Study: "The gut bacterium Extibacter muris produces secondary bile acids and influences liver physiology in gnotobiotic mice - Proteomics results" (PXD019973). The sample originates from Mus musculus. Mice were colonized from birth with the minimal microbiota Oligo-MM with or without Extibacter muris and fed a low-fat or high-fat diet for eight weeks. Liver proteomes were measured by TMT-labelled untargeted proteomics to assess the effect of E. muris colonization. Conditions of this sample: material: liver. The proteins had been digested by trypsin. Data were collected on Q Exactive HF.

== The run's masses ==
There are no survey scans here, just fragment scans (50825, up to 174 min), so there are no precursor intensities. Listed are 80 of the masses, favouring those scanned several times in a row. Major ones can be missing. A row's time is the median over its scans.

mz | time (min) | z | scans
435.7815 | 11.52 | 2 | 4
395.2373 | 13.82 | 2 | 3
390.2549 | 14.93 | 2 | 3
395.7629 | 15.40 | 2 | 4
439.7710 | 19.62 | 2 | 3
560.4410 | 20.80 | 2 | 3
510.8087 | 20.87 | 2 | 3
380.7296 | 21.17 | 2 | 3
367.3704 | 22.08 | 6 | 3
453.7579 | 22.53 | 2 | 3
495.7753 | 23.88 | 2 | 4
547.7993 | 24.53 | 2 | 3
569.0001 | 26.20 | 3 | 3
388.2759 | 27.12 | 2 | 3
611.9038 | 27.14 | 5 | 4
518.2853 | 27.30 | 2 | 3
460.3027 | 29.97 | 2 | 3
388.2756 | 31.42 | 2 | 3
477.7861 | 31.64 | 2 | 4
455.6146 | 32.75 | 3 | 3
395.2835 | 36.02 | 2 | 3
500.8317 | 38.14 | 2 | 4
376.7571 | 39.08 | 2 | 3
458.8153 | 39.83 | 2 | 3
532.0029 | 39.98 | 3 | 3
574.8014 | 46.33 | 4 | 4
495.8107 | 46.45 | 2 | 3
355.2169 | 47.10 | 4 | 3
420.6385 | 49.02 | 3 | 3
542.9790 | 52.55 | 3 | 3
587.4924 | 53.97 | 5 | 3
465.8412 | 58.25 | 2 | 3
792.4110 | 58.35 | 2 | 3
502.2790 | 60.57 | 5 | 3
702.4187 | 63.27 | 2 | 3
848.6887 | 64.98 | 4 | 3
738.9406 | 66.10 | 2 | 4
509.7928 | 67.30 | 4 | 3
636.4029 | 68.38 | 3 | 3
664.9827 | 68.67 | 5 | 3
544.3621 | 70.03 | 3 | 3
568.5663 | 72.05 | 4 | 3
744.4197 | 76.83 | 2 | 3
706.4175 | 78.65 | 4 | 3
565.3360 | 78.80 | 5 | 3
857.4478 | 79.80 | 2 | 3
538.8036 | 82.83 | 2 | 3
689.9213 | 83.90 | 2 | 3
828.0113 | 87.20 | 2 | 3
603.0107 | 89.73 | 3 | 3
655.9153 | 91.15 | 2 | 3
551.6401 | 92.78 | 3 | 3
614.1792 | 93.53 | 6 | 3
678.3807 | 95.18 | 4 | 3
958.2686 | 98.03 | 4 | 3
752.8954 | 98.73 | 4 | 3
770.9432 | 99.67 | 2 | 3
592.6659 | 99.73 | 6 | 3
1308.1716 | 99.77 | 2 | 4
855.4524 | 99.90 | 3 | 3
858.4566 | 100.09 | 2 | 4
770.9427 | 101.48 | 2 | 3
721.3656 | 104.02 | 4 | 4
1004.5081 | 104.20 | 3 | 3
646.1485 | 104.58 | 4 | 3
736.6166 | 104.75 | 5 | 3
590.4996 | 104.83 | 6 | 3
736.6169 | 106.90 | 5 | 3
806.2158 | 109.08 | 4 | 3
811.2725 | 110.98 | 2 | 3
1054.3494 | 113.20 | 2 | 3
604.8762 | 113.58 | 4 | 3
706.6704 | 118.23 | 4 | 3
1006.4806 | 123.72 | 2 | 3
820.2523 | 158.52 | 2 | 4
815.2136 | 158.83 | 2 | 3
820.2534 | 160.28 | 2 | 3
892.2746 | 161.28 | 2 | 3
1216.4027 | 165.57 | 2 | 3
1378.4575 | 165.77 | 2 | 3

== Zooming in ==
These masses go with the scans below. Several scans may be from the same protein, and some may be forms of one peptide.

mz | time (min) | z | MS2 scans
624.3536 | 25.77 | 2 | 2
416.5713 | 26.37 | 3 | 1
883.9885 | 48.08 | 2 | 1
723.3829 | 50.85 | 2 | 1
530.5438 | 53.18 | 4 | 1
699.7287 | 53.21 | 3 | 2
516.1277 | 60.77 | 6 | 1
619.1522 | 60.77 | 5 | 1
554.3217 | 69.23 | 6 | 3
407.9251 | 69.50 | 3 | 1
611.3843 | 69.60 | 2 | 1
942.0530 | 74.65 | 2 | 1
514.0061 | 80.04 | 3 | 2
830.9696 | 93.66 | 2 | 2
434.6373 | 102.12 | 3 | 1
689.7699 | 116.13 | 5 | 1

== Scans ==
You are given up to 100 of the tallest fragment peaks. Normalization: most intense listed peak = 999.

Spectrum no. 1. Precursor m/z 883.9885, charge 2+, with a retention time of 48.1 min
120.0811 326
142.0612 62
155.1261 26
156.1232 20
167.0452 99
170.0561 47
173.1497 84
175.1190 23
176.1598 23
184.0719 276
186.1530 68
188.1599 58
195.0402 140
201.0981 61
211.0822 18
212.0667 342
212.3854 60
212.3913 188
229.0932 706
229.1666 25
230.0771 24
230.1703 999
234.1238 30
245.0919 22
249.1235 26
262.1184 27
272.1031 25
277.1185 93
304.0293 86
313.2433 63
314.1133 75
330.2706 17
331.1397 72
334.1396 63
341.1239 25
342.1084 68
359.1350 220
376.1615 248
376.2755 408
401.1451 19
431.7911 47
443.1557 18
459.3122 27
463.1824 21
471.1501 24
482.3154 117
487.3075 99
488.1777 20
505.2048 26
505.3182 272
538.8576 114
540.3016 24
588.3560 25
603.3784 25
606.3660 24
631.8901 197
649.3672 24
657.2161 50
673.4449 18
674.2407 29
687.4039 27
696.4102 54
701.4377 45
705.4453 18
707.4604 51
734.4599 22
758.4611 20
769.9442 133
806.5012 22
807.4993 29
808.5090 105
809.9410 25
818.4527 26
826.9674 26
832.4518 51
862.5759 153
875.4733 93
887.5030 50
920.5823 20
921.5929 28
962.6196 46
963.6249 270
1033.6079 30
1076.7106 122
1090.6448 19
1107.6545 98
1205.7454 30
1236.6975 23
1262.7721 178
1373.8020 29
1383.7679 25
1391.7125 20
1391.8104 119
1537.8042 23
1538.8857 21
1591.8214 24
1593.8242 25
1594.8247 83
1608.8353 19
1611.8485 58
Marked peaks:
376.2755  y1
505.3182  y2
862.5759  y3
963.6249  y4
1076.7106  y5
538.8576  y5 2+
1205.7454  y6
603.3784  y6 2+
1262.7721  y7
631.8901  y7 2+
1391.8104  y8
696.4102  y8 2+
1538.8857  y9
769.9442  y9 2+
826.9674  y10 2+
229.0932  b2
376.1615  b3
505.2048  b4
1391.7125  b10
487.3075  y2-H2O
1373.8020  y8-H2O
687.4039  y8-H2O 2+
818.4527  y10-NH3 2+
211.0822  b2-H2O
212.0667  b2-NH3
359.1350  b3-NH3
488.1777  b4-NH3
674.2407  b6-NH3
201.0981  a2
875.4733  p-NH3 2+
234.1238  internal-NF-CO
249.1235  internal-FE-CO
262.1184  internal-NF
277.1185  internal-FE
334.1396  internal-FEG
459.3122  internal-TK(tmt)
463.1824  internal-FEGE
588.3560  internal-TK(tmt)E
701.4377  internal-EITK(tmt)
120.0811  imm(F)
230.1703  intact tag
Sequences that fit:
#1 NNFEGEITK(tmt)EK(tmt) (near certain, 99%)
Source protein: Protein disulfide-isomerase (P4hb, P09103)

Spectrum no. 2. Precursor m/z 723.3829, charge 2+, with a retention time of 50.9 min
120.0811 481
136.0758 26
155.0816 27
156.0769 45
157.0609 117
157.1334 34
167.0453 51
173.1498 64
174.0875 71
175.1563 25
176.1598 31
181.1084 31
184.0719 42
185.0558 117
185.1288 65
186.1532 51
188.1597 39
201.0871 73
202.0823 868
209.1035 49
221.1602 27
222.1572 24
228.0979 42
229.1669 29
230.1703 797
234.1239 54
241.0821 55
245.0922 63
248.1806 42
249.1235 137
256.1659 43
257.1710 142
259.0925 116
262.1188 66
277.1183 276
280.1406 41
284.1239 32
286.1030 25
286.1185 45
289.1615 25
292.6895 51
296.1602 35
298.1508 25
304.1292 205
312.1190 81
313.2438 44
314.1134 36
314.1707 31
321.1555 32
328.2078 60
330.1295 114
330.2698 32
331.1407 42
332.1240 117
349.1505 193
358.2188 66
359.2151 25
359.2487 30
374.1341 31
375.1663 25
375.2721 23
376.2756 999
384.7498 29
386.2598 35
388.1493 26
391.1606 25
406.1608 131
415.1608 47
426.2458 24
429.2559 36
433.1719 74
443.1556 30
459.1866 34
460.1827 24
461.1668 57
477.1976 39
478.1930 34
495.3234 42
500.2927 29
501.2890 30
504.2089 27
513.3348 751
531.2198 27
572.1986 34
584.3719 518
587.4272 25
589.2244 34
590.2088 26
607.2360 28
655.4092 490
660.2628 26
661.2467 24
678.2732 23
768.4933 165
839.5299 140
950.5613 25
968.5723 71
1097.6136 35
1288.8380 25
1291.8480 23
Marked peaks:
376.2756  y1
513.3348  y2
584.3719  y3
655.4092  y4
768.4933  y5
384.7498  y5 2+
839.5299  y6
968.5723  y7
1097.6136  y8
202.0823  b2
349.1505  b3
478.1930  b4
607.2360  b5
678.2732  b6
359.2487  y1-NH3
495.3234  y2-H2O
950.5613  y7-H2O
184.0719  b2-H2O
185.0558  b2-NH3
331.1407  b3-H2O
332.1240  b3-NH3
460.1827  b4-H2O
461.1668  b4-NH3
589.2244  b5-H2O
590.2088  b5-NH3
660.2628  b6-H2O
661.2467  b6-NH3
174.0875  a2
321.1555  a3
157.1334  internal-AL-CO
181.1084  internal-AH-CO
185.1288  internal-AL
201.0871  internal-EA
209.1035  internal-AH
234.1239  internal-NF-CO
241.0821  internal-EE-H2O
249.1235  internal-FE-CO
256.1659  internal-ALA
259.0925  internal-EE
262.1188  internal-NF
277.1183  internal-FE
280.1406  internal-AAH
296.1602  internal-EAL-H2O
312.1190  internal-EEA-H2O
314.1707  internal-EAL
330.1295  internal-EEA
388.1493  internal-FEE-H2O
391.1606  internal-NFE
406.1608  internal-FEE
477.1976  internal-FEEA
120.0811  imm(F)
230.1703  intact tag
Sequences that fit:
#1 SNFEEALAAHK(tmt) (near certain, 99%)
Source protein: Protein disulfide-isomerase (P4hb, P09103)

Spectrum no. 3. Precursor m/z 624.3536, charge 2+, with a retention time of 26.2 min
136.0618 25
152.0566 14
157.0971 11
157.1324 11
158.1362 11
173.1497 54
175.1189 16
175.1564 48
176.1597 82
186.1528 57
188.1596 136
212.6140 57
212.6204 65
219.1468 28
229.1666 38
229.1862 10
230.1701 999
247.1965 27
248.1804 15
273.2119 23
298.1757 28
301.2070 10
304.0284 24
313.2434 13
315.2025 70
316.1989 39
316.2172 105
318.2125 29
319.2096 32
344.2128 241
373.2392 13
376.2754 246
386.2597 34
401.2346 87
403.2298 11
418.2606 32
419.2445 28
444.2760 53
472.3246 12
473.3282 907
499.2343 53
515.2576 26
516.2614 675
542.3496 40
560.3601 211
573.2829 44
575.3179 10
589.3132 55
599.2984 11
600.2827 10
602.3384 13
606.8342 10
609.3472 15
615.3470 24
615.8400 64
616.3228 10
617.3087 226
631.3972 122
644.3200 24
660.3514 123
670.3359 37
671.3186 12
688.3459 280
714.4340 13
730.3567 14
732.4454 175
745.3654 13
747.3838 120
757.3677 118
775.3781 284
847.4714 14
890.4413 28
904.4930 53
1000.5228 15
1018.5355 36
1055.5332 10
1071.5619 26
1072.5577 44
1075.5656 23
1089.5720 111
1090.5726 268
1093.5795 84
Marked peaks:
376.2754  y1
473.3282  y2
560.3601  y3
631.3972  y4
316.1989  y4 2+
732.4454  y5
847.4714  y6
904.4930  y7
344.2128  b1
401.2346  b2
516.2614  b3
617.3087  b4
688.3459  b5
775.3781  b6
542.3496  y3-H2O
714.4340  y5-H2O
499.2343  b3-NH3
599.2984  b4-H2O
600.2827  b4-NH3
670.3359  b5-H2O
671.3186  b5-NH3
757.3677  b6-H2O
316.2172  a1
373.2392  a2
589.3132  a4
660.3514  a5
747.3838  a6
615.3470  p-H2O 2+
615.8400  p-NH3 2+
230.1701  intact tag
Sequences that fit:
#1 (tmt)-NGDTASPK(tmt) (near certain, 99%)
Source protein: Protein disulfide-isomerase (P4hb, P09103)

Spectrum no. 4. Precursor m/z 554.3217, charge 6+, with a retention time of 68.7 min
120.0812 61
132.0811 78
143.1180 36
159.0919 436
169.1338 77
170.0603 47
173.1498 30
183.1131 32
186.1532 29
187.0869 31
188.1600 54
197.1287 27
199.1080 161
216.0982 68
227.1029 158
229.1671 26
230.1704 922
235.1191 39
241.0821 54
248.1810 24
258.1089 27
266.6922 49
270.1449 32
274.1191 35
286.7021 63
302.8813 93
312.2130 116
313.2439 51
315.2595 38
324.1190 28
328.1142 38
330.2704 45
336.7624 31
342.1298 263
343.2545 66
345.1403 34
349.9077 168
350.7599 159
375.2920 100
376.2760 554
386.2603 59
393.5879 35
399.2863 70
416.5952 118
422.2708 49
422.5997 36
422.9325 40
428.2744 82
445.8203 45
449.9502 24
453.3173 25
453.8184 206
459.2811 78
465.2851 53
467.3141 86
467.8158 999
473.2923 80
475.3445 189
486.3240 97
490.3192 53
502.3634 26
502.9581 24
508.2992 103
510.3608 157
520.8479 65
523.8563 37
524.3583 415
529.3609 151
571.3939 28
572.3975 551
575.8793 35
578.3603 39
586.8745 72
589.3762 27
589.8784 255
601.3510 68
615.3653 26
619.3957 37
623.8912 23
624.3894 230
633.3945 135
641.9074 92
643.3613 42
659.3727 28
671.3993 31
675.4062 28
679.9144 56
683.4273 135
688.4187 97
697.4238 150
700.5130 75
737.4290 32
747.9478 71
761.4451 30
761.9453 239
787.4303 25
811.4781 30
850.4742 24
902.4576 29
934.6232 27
Marked peaks:
376.2760  y1
475.3445  y2
572.3975  y3
286.7021  y3 2+
529.3609  y5 2+
586.8745  y6 2+
679.9144  y7 2+
737.4290  y8 2+
850.4742  y10 2+
643.3613  y12 3+
343.2545  b1
700.5130  b2
350.7599  b2 2+
399.2863  b3 2+
934.6232  b4
467.8158  b4 2+
312.2130  b4 3+
524.3583  b5 2+
349.9077  b5 3+
589.8784  b6 2+
393.5879  b6 3+
633.3945  b7 2+
422.5997  b7 3+
697.4238  b8 2+
465.2851  b8 3+
761.9453  b9 2+
508.2992  b9 3+
811.4781  b10 2+
683.4273  y4-NH3
520.8479  y5-NH3 2+
578.3603  y6-NH3 2+
671.3993  y7-NH3 2+
624.3894  b7-H2O 2+
688.4187  b8-H2O 2+
315.2595  a1
169.1338  internal-VP-CO
197.1287  internal-VP
199.1080  internal-PE-CO
216.0982  internal-SQ
227.1029  internal-PE
235.1191  internal-PH
258.1089  internal-QE
324.1190  internal-PED-H2O
342.1298  internal-PED
345.1403  internal-SQE
473.2923  internal-DK(tmt)
486.3240  internal-K(tmt)Q
601.3510  internal-DK(tmt)Q
659.3727  internal-WDK(tmt)
787.4303  internal-WDK(tmt)Q
159.0919  imm(W)
230.1704  intact tag
422.9325  b7 3+ iso1
Sequences that fit:
#1 (tmt)-IK(tmt)PHLMSQEVPEDWDK(tmt)QPVK(tmt) (near certain, 99%)
Source protein: Protein disulfide-isomerase (P4hb, P09103)

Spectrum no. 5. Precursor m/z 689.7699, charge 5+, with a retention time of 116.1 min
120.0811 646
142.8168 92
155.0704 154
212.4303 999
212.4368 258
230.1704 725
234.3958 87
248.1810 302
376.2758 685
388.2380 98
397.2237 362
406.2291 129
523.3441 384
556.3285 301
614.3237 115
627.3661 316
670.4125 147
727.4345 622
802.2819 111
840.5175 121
Marked peaks:
376.2758  y1
523.3441  y2
670.4125  y3
727.4345  y4
840.5175  y5
388.2380  b2
556.3285  b4
627.3661  b5
120.0811  imm(F)
230.1704  intact tag
Sequences that fit:
#1 (tmt)-TGPAATTLSDTAAAESLVDSSEVTVIGFFK(tmt) via the M+1 peak (very likely, 90%)
Source protein: Protein disulfide-isomerase (P4hb, P09103)

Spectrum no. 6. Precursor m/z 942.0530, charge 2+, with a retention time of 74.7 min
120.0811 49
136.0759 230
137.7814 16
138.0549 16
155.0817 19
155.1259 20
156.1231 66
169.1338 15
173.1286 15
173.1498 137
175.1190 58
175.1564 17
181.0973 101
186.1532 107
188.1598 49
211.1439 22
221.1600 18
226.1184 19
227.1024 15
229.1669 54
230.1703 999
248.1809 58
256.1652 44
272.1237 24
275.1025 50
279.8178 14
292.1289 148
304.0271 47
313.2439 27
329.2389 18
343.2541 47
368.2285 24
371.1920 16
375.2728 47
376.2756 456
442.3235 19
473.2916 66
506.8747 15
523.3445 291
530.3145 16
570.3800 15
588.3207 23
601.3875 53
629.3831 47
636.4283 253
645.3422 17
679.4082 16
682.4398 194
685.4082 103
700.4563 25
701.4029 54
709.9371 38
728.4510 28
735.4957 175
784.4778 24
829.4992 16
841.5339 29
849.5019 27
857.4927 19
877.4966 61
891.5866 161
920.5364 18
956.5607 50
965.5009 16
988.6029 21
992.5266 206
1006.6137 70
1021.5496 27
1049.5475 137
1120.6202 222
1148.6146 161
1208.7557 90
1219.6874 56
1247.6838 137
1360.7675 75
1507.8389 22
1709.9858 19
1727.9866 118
Marked peaks:
376.2756  y1
523.3445  y2
636.4283  y3
735.4957  y4
891.5866  y6
1006.6137  y7
682.4398  y8 2+
292.1289  b2
877.4966  b5
992.5266  b6
1049.5475  b7
1148.6146  b8
1247.6838  b9
1360.7675  b10
1507.8389  b11
988.6029  y7-H2O
275.1025  b2-NH3
849.5019  a5
1021.5496  a7
1120.6202  a8
1219.6874  a9
256.1652  internal-GVV
272.1237  internal-DGV
371.1920  internal-DGVV
473.2916  internal-DK(tmt)
530.3145  internal-K(tmt)DG
588.3207  internal-DK(tmt)D
629.3831  internal-K(tmt)DGV
645.3422  internal-DK(tmt)DG
701.4029  internal-LDK(tmt)D
120.0811  imm(F)
136.0759  imm(Y)
230.1703  intact tag
Sequences that fit:
#1 YQLDK(tmt)DGVVLFK(tmt) (near certain, 99%)
Source protein: Protein disulfide-isomerase (P4hb, P09103)

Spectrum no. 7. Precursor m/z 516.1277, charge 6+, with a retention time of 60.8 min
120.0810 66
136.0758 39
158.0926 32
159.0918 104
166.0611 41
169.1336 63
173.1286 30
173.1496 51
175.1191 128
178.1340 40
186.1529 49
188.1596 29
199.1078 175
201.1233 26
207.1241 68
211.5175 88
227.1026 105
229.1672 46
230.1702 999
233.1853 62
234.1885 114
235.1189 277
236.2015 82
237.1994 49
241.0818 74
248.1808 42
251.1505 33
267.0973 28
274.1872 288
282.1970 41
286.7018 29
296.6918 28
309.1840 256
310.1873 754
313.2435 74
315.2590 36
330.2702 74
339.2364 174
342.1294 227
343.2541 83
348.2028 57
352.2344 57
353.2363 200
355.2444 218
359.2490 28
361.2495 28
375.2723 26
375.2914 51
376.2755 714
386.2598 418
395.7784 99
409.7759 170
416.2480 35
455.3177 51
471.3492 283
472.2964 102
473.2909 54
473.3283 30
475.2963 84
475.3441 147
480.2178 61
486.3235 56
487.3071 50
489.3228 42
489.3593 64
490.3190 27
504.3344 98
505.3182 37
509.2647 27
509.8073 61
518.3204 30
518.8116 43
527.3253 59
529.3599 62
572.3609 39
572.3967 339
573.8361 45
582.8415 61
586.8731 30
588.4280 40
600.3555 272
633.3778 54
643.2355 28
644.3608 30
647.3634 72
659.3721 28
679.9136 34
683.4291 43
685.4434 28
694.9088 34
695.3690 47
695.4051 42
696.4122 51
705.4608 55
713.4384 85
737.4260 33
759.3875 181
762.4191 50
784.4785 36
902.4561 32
Relative to scan 4, the neutral mass is about 229.16 Da lighter. The peaks in common include that scan's y1, y2, y3, y3 2+, y5 2+, y6 2+, y7 2+ and y8 2+. Shifted by that mass, divided by the ion's charge: scan 4's b2 to 471.3492, b4 to 705.4608, b4 2+ to 353.2363, b5 2+ to 409.7759, b6 2+ to 475.2963.
Marked peaks:
376.2755  y1
475.3441  y2
572.3967  y3
286.7018  y3 2+
529.3599  y5 2+
586.8731  y6 2+
679.9136  y7 2+
737.4260  y8 2+
471.3492  b2
705.4608  b4
353.2363  b4 2+
409.7759  b5 2+
475.2963  b6 2+
518.8116  b7 2+
582.8415  b8 2+
647.3634  b9 2+
359.2490  y1-NH3
683.4291  y4-NH3
509.8073  b7-H2O 2+
573.8361  b8-H2O 2+
342.1294  internal-PED
348.2028  internal-PHL
643.2355  internal-PEDWD
659.3721  internal-WDK(tmt)
159.0918  imm(W)
230.1702  intact tag
Sequences that fit:
#1 IK(tmt)PHLMSQEVPEDWDK(tmt)QPVK(tmt) (near certain, 99%)
Source protein: Protein disulfide-isomerase (P4hb, P09103)

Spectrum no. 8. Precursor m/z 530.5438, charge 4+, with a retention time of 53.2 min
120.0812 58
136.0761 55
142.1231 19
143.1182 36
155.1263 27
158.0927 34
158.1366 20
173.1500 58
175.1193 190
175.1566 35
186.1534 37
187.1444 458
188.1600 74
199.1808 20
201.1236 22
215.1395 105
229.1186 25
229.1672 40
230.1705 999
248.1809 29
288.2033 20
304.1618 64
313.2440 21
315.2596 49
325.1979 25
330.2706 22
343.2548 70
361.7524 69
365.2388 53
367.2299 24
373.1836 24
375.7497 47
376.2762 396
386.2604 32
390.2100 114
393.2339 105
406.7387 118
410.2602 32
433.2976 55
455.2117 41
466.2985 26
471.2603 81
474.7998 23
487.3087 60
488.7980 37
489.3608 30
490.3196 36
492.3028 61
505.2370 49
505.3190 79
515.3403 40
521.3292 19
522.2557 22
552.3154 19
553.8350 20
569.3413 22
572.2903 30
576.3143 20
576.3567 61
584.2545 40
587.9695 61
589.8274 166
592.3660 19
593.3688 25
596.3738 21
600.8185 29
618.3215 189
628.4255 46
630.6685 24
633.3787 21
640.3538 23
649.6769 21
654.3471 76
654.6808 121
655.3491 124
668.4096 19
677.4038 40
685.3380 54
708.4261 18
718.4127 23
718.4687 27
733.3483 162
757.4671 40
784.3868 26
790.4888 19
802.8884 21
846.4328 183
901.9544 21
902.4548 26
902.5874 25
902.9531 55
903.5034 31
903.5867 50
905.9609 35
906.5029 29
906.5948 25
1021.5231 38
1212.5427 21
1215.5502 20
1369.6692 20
Marked peaks:
376.2762  y1
505.3190  y2
576.3567  y3
677.4038  y4
790.4888  y5
471.2603  y6 2+
572.2903  y8 2+
1369.6692  y10
685.3380  y10 2+
576.3143  y11 3+
393.2339  b1
375.7497  b2 2+
488.7980  b4 2+
589.8274  b6 2+
487.3087  y2-H2O
365.2388  a1
136.0761  imm(Y)
230.1705  intact tag
Sequences that fit:
#1 (tmt)-YK(tmt)PESDELTAEK(tmt) plus a sodium ion in place of a proton (+21.982 Da), site not determined (very likely, 90%)
Source protein: Protein disulfide-isomerase (P4hb, P09103)

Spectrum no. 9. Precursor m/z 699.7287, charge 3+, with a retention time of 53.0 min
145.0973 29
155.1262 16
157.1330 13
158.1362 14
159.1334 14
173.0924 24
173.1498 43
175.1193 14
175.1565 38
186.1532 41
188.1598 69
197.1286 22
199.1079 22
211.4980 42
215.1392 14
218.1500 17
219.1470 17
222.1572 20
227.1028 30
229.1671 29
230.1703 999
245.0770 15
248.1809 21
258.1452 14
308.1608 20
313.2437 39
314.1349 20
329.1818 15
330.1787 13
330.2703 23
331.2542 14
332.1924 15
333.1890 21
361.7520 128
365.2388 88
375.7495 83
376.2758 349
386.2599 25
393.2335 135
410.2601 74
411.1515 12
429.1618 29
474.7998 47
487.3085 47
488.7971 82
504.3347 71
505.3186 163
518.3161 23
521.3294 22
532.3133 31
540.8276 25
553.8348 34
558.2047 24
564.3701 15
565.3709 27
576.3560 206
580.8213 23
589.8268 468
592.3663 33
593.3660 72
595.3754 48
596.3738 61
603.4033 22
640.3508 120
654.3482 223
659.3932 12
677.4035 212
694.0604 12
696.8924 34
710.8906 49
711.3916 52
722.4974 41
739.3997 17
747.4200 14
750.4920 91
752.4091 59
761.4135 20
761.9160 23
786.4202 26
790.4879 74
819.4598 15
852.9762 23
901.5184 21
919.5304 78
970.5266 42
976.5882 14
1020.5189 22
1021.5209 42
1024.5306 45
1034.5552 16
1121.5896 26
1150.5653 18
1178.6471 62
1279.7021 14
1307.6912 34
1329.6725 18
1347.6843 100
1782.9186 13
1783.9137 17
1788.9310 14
Relative to scan 8, the neutral mass is about 21.98 Da lighter. Recurring here: scan 8's b2 2+, b4 2+, b6 2+, y1, y2, y3, y4 and y5. Moved by the same mass: that scan's y10 to 1347.6843.
Marked peaks:
376.2758  y1
505.3186  y2
576.3560  y3
677.4035  y4
790.4879  y5
919.5304  y6
1034.5552  y7
1121.5896  y8
1347.6843  y10
852.9762  y11 2+
393.2335  b1
750.4920  b2
375.7495  b2 2+
976.5882  b4
488.7971  b4 2+
532.3133  b5 2+
1178.6471  b6
589.8268  b6 2+
1307.6912  b7
654.3482  b7 2+
710.8906  b8 2+
761.4135  b9 2+
487.3085  y2-H2O
659.3932  y4-H2O
901.5184  y6-H2O
1329.6725  y10-H2O
580.8213  b6-H2O 2+
752.4091  b9-H2O 2+
365.2388  a1
722.4974  a2
1279.7021  a7
145.0973  internal-TA-CO
173.0924  internal-TA
197.1286  internal-LT-H2O
199.1079  internal-PE-CO
215.1392  internal-LT
227.1028  internal-PE
245.0770  internal-DE
314.1349  internal-PES
429.1618  internal-PESD
558.2047  internal-PESDE
230.1703  intact tag
711.3916  b8 2+ iso1
761.9160  b9 2+ iso1
Sequences that fit:
#1 (tmt)-YK(tmt)PESDELTAEK(tmt) (near certain, 99%)
Source protein: Protein disulfide-isomerase (P4hb, P09103)

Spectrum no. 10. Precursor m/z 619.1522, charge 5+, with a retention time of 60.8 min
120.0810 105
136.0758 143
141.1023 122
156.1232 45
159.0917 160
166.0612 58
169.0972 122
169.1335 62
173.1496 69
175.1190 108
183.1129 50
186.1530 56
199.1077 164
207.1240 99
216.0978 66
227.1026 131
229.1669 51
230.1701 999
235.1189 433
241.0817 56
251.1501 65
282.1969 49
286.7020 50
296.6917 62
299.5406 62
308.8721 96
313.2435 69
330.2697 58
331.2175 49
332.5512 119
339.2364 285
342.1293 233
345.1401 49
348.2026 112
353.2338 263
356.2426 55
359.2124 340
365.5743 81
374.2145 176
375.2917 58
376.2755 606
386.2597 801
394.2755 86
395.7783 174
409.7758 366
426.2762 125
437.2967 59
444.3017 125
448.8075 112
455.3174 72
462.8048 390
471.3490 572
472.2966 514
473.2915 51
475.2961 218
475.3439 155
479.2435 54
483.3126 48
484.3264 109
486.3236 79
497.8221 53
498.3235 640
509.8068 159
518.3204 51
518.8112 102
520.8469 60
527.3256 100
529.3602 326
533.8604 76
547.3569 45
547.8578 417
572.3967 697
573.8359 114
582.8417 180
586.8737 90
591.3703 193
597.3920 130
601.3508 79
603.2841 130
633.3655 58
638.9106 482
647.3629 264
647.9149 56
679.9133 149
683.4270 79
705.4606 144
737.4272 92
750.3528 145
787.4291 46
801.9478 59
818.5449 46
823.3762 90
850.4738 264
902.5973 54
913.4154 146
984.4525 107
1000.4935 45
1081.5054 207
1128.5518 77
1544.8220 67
The same neutral mass as scan 7, at another charge and at about the same time. Shared peaks include that scan's y1, y2, y3, y3 2+, y5 2+, y6 2+, y7 2+ and y8 2+.
Marked peaks:
376.2755  y1
475.3439  y2
572.3967  y3
286.7020  y3 2+
529.3602  y5 2+
586.8737  y6 2+
679.9133  y7 2+
737.4272  y8 2+
801.9478  y9 2+
850.4738  y10 2+
471.3490  b2
705.4606  b4
353.2338  b4 2+
818.5449  b5
409.7758  b5 2+
475.2961  b6 2+
518.8112  b7 2+
582.8417  b8 2+
647.3629  b9 2+
683.4270  y4-NH3
520.8469  y5-NH3 2+
509.8068  b7-H2O 2+
573.8359  b8-H2O 2+
342.1293  internal-PED
345.1401  internal-SQE
348.2026  internal-PHL
479.2435  internal-PHLM
601.3508  internal-DK(tmt)Q
787.4291  internal-WDK(tmt)Q
1000.4935  internal-PEDWDK(tmt)
159.0917  imm(W)
230.1701  intact tag
Sequences that fit:
#1 IK(tmt)PHLMSQEVPEDWDK(tmt)QPVK(tmt) (near certain, 99%)
Source protein: Protein disulfide-isomerase (P4hb, P09103)

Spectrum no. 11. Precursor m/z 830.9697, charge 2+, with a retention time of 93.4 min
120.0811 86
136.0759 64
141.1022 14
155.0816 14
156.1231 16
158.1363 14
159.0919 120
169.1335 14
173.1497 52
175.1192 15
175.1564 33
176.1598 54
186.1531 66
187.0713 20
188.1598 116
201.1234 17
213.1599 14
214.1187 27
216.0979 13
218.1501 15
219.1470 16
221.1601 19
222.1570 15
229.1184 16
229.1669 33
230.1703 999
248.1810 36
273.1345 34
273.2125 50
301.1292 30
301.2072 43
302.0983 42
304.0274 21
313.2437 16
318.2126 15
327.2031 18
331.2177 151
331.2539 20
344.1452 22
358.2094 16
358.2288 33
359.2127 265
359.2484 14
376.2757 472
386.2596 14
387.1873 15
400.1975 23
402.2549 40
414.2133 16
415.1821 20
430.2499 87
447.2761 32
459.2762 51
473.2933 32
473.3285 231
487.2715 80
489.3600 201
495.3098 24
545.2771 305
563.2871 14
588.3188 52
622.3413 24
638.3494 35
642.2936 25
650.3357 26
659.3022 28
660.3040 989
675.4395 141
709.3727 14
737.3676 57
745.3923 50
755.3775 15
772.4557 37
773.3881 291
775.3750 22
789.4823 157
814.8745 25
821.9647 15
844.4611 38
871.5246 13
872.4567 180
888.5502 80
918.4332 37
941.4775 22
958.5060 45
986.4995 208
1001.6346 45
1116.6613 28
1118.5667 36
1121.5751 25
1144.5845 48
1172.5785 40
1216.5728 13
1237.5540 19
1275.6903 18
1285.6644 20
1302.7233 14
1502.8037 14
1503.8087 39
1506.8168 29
Marked peaks:
376.2757  y1
489.3600  y2
675.4395  y3
789.4823  y4
888.5502  y5
1001.6346  y6
1116.6613  y7
1302.7233  y9
359.2127  b1
430.2499  b2
545.2771  b3
660.3040  b4
773.3881  b5
872.4567  b6
986.4995  b7
1172.5785  b8
1285.6644  b9
359.2484  y1-NH3
772.4557  y4-NH3
871.5246  y5-NH3
642.2936  b4-H2O
755.3775  b5-H2O
331.2177  a1
402.2549  a2
745.3923  a5
844.4611  a6
958.5060  a7
1144.5845  a8
821.9647  p-H2O 2+
187.0713  internal-AD
201.1234  internal-DI-CO
213.1599  internal-IV
214.1187  internal-VN
229.1184  internal-DI
273.1345  internal-NW-CO
301.1292  internal-NW
302.0983  internal-ADD
327.2031  internal-IVN
344.1452  internal-DDI
400.1975  internal-VNW
414.2133  internal-NWL
415.1821  internal-ADDI
159.0919  imm(W)
230.1703  intact tag
Sequences that fit:
#1 (tmt)-EADDIVNWLK(tmt) (near certain, 99%)
Source protein: Protein disulfide-isomerase (P4hb, P09103)

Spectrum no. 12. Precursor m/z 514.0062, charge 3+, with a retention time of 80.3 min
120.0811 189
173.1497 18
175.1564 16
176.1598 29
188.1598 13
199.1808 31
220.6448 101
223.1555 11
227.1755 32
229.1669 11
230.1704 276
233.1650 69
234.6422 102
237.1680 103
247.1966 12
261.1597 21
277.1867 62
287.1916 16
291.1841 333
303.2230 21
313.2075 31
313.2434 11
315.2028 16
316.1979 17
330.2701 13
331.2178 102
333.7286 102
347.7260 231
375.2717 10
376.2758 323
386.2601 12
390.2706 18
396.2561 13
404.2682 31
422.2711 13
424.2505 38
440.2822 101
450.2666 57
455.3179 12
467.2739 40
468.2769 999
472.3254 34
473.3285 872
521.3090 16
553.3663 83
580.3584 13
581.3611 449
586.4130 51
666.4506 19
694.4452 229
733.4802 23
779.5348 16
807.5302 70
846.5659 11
Marked peaks:
376.2758  y1
473.3285  y2
237.1680  y2 2+
586.4130  y3
733.4802  y4
846.5659  y5
331.2178  b1
468.2769  b2
234.6422  b2 2+
581.3611  b3
291.1841  b3 2+
694.4452  b4
347.7260  b4 2+
807.5302  b5
404.2682  b5 2+
455.3179  y2-H2O
450.2666  b2-H2O
303.2230  a1
440.2822  a2
553.3663  a3
666.4506  a4
779.5348  a5
199.1808  internal-IL-CO
227.1755  internal-IL
233.1650  internal-LF-CO
261.1597  internal-LF
120.0811  imm(F)
230.1704  intact tag
Sequences that fit:
#1 (tmt)-THILLFLPK(tmt) (near certain, 99%)
Source protein: Protein disulfide-isomerase (P4hb, P09103)

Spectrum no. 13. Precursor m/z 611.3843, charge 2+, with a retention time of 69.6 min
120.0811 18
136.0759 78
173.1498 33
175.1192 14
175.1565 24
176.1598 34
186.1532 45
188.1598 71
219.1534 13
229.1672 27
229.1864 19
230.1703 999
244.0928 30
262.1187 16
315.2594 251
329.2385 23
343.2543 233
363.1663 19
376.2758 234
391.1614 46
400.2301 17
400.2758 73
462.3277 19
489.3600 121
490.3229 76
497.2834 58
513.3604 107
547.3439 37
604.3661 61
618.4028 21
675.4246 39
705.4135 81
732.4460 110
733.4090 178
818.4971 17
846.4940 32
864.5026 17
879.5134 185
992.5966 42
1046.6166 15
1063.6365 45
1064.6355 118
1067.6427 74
Marked peaks:
376.2758  y1
489.3600  y2
618.4028  y3
675.4246  y4
732.4460  y5
879.5134  y6
343.2543  b1
490.3229  b2
547.3439  b3
604.3661  b4
733.4090  b5
846.4940  b6
315.2594  a1
462.3277  a2
705.4135  a5
818.4971  a6
244.0928  internal-GGE
262.1187  internal-FGG
391.1614  internal-FGGE
120.0811  imm(F)
230.1703  intact tag
Sequences that fit:
#1 (tmt)-IFGGEIK(tmt) (near certain, 99%)
Source protein: Protein disulfide-isomerase (P4hb, P09103)

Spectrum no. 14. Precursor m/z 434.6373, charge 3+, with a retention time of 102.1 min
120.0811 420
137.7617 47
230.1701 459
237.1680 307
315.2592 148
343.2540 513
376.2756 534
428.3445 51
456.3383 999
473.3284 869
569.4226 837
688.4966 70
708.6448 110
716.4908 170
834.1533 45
Against scan 12, the neutral mass is about 238.11 Da lighter. Shared peaks include scan 12's y1, y2 and y2 2+. Shifted by that mass: that scan's b3 to 343.2540 (b1 here), b4 to 456.3383 (b2 here), b5 to 569.4226 (b3 here).
Marked peaks:
376.2756  y1
473.3284  y2
237.1680  y2 2+
343.2540  b1
456.3383  b2
569.4226  b3
716.4908  b4
315.2592  a1
428.3445  a2
688.4966  a4
120.0811  imm(F)
230.1701  intact tag
Sequences that fit:
#1 (tmt)-ILLFLPK(tmt) (near certain, 99%)
Source protein: Protein disulfide-isomerase (P4hb, P09103)

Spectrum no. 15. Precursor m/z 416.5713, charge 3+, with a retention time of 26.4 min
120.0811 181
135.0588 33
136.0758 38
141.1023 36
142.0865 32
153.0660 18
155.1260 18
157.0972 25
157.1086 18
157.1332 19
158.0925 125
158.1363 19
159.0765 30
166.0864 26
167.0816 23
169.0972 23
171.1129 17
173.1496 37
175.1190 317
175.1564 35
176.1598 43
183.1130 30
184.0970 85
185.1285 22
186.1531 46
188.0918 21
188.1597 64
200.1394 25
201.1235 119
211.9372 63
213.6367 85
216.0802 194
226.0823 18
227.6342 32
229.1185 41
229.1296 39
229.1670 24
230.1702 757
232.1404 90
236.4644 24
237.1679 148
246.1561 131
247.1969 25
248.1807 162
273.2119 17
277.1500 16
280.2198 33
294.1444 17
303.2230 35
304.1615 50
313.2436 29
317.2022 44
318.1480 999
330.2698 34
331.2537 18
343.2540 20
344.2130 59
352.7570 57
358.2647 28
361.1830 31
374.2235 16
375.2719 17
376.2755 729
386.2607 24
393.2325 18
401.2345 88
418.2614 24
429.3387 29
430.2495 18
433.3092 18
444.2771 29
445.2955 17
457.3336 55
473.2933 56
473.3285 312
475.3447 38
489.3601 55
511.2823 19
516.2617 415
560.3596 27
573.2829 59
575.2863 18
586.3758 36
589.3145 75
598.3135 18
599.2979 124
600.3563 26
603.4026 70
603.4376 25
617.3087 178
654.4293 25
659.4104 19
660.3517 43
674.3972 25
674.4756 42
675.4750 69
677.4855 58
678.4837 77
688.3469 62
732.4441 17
Same neutral mass as scan 3, at another charge and at about the same time. The peaks in common include that scan's b2, b3, b4, b5, y1, y2, y3 and y5.
Marked peaks:
376.2755  y1
473.3285  y2
237.1679  y2 2+
560.3596  y3
732.4441  y5
344.2130  b1
401.2345  b2
516.2617  b3
617.3087  b4
688.3469  b5
358.2647  y1-H2O
599.2979  b4-H2O
589.3145  a4
660.3517  a5
230.1702  intact tag
Sequences that fit:
#1 (tmt)-NGDTASPK(tmt) (near certain, 99%)
Source protein: Protein disulfide-isomerase (P4hb, P09103)

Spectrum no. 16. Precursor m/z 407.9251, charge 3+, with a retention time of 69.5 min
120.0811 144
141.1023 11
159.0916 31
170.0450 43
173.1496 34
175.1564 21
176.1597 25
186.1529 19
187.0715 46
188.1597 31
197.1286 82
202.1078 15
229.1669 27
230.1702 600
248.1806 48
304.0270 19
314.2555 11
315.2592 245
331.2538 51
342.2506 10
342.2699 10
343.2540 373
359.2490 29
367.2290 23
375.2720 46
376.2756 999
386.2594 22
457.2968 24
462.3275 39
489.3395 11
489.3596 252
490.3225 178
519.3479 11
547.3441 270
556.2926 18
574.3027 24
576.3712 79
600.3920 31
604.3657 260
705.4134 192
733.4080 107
The same neutral mass as scan 13, in a different charge state and at about the same time. The peaks in common include that scan's b1, b2, b3, b4, b5, y1 and y2.
Marked peaks:
376.2756  y1
489.3596  y2
343.2540  b1
490.3225  b2
547.3441  b3
604.3657  b4
733.4080  b5
359.2490  y1-NH3
600.3920  y3-H2O
315.2592  a1
462.3275  a2
519.3479  a3
576.3712  a4
705.4134  a5
187.0715  internal-GE
120.0811  imm(F)
230.1702  intact tag
Sequences that fit:
#1 (tmt)-IFGGEIK(tmt) (near certain, 99%)
Source protein: Protein disulfide-isomerase (P4hb, P09103)

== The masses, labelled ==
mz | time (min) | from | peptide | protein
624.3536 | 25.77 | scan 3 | (tmt)-NGDTASPK(tmt) | P4hb
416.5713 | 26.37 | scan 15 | (tmt)-NGDTASPK(tmt) | P4hb
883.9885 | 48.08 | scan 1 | NNFEGEITK(tmt)EK(tmt) | P4hb
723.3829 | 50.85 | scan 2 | SNFEEALAAHK(tmt) | P4hb
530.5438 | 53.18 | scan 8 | (tmt)-YK(tmt)PESDELTAEK(tmt) + a sodium ion in place of a proton (+21.982 Da) (site open) | P4hb
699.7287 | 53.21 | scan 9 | (tmt)-YK(tmt)PESDELTAEK(tmt) | P4hb
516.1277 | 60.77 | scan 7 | IK(tmt)PHLMSQEVPEDWDK(tmt)QPVK(tmt) | P4hb
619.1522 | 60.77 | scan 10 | IK(tmt)PHLMSQEVPEDWDK(tmt)QPVK(tmt) | P4hb
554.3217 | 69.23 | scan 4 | (tmt)-IK(tmt)PHLMSQEVPEDWDK(tmt)QPVK(tmt) | P4hb
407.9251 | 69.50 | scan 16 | (tmt)-IFGGEIK(tmt) | P4hb
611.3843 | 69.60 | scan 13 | (tmt)-IFGGEIK(tmt) | P4hb
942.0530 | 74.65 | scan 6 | YQLDK(tmt)DGVVLFK(tmt) | P4hb
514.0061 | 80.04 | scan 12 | (tmt)-THILLFLPK(tmt) | P4hb
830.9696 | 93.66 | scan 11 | (tmt)-EADDIVNWLK(tmt) | P4hb
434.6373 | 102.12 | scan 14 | (tmt)-ILLFLPK(tmt) | P4hb
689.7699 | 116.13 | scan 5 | (tmt)-TGPAATTLSDTAAAESLVDSSEVTVIGFFK(tmt) via the M+1 peak | P4hb

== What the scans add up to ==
- Scans 1, 2, 3, 4, 5, 6, 7, 8, 9, 10, 11, 12, 13, 14, 15 and 16: 11 peptides of Protein disulfide-isomerase (P4hb, P09103). These scans cover residues 34-44, 109-116, 123-132, 135-164, 198-209, 216-226, 250-265, 329-340 and 353-372 of its 509 residues.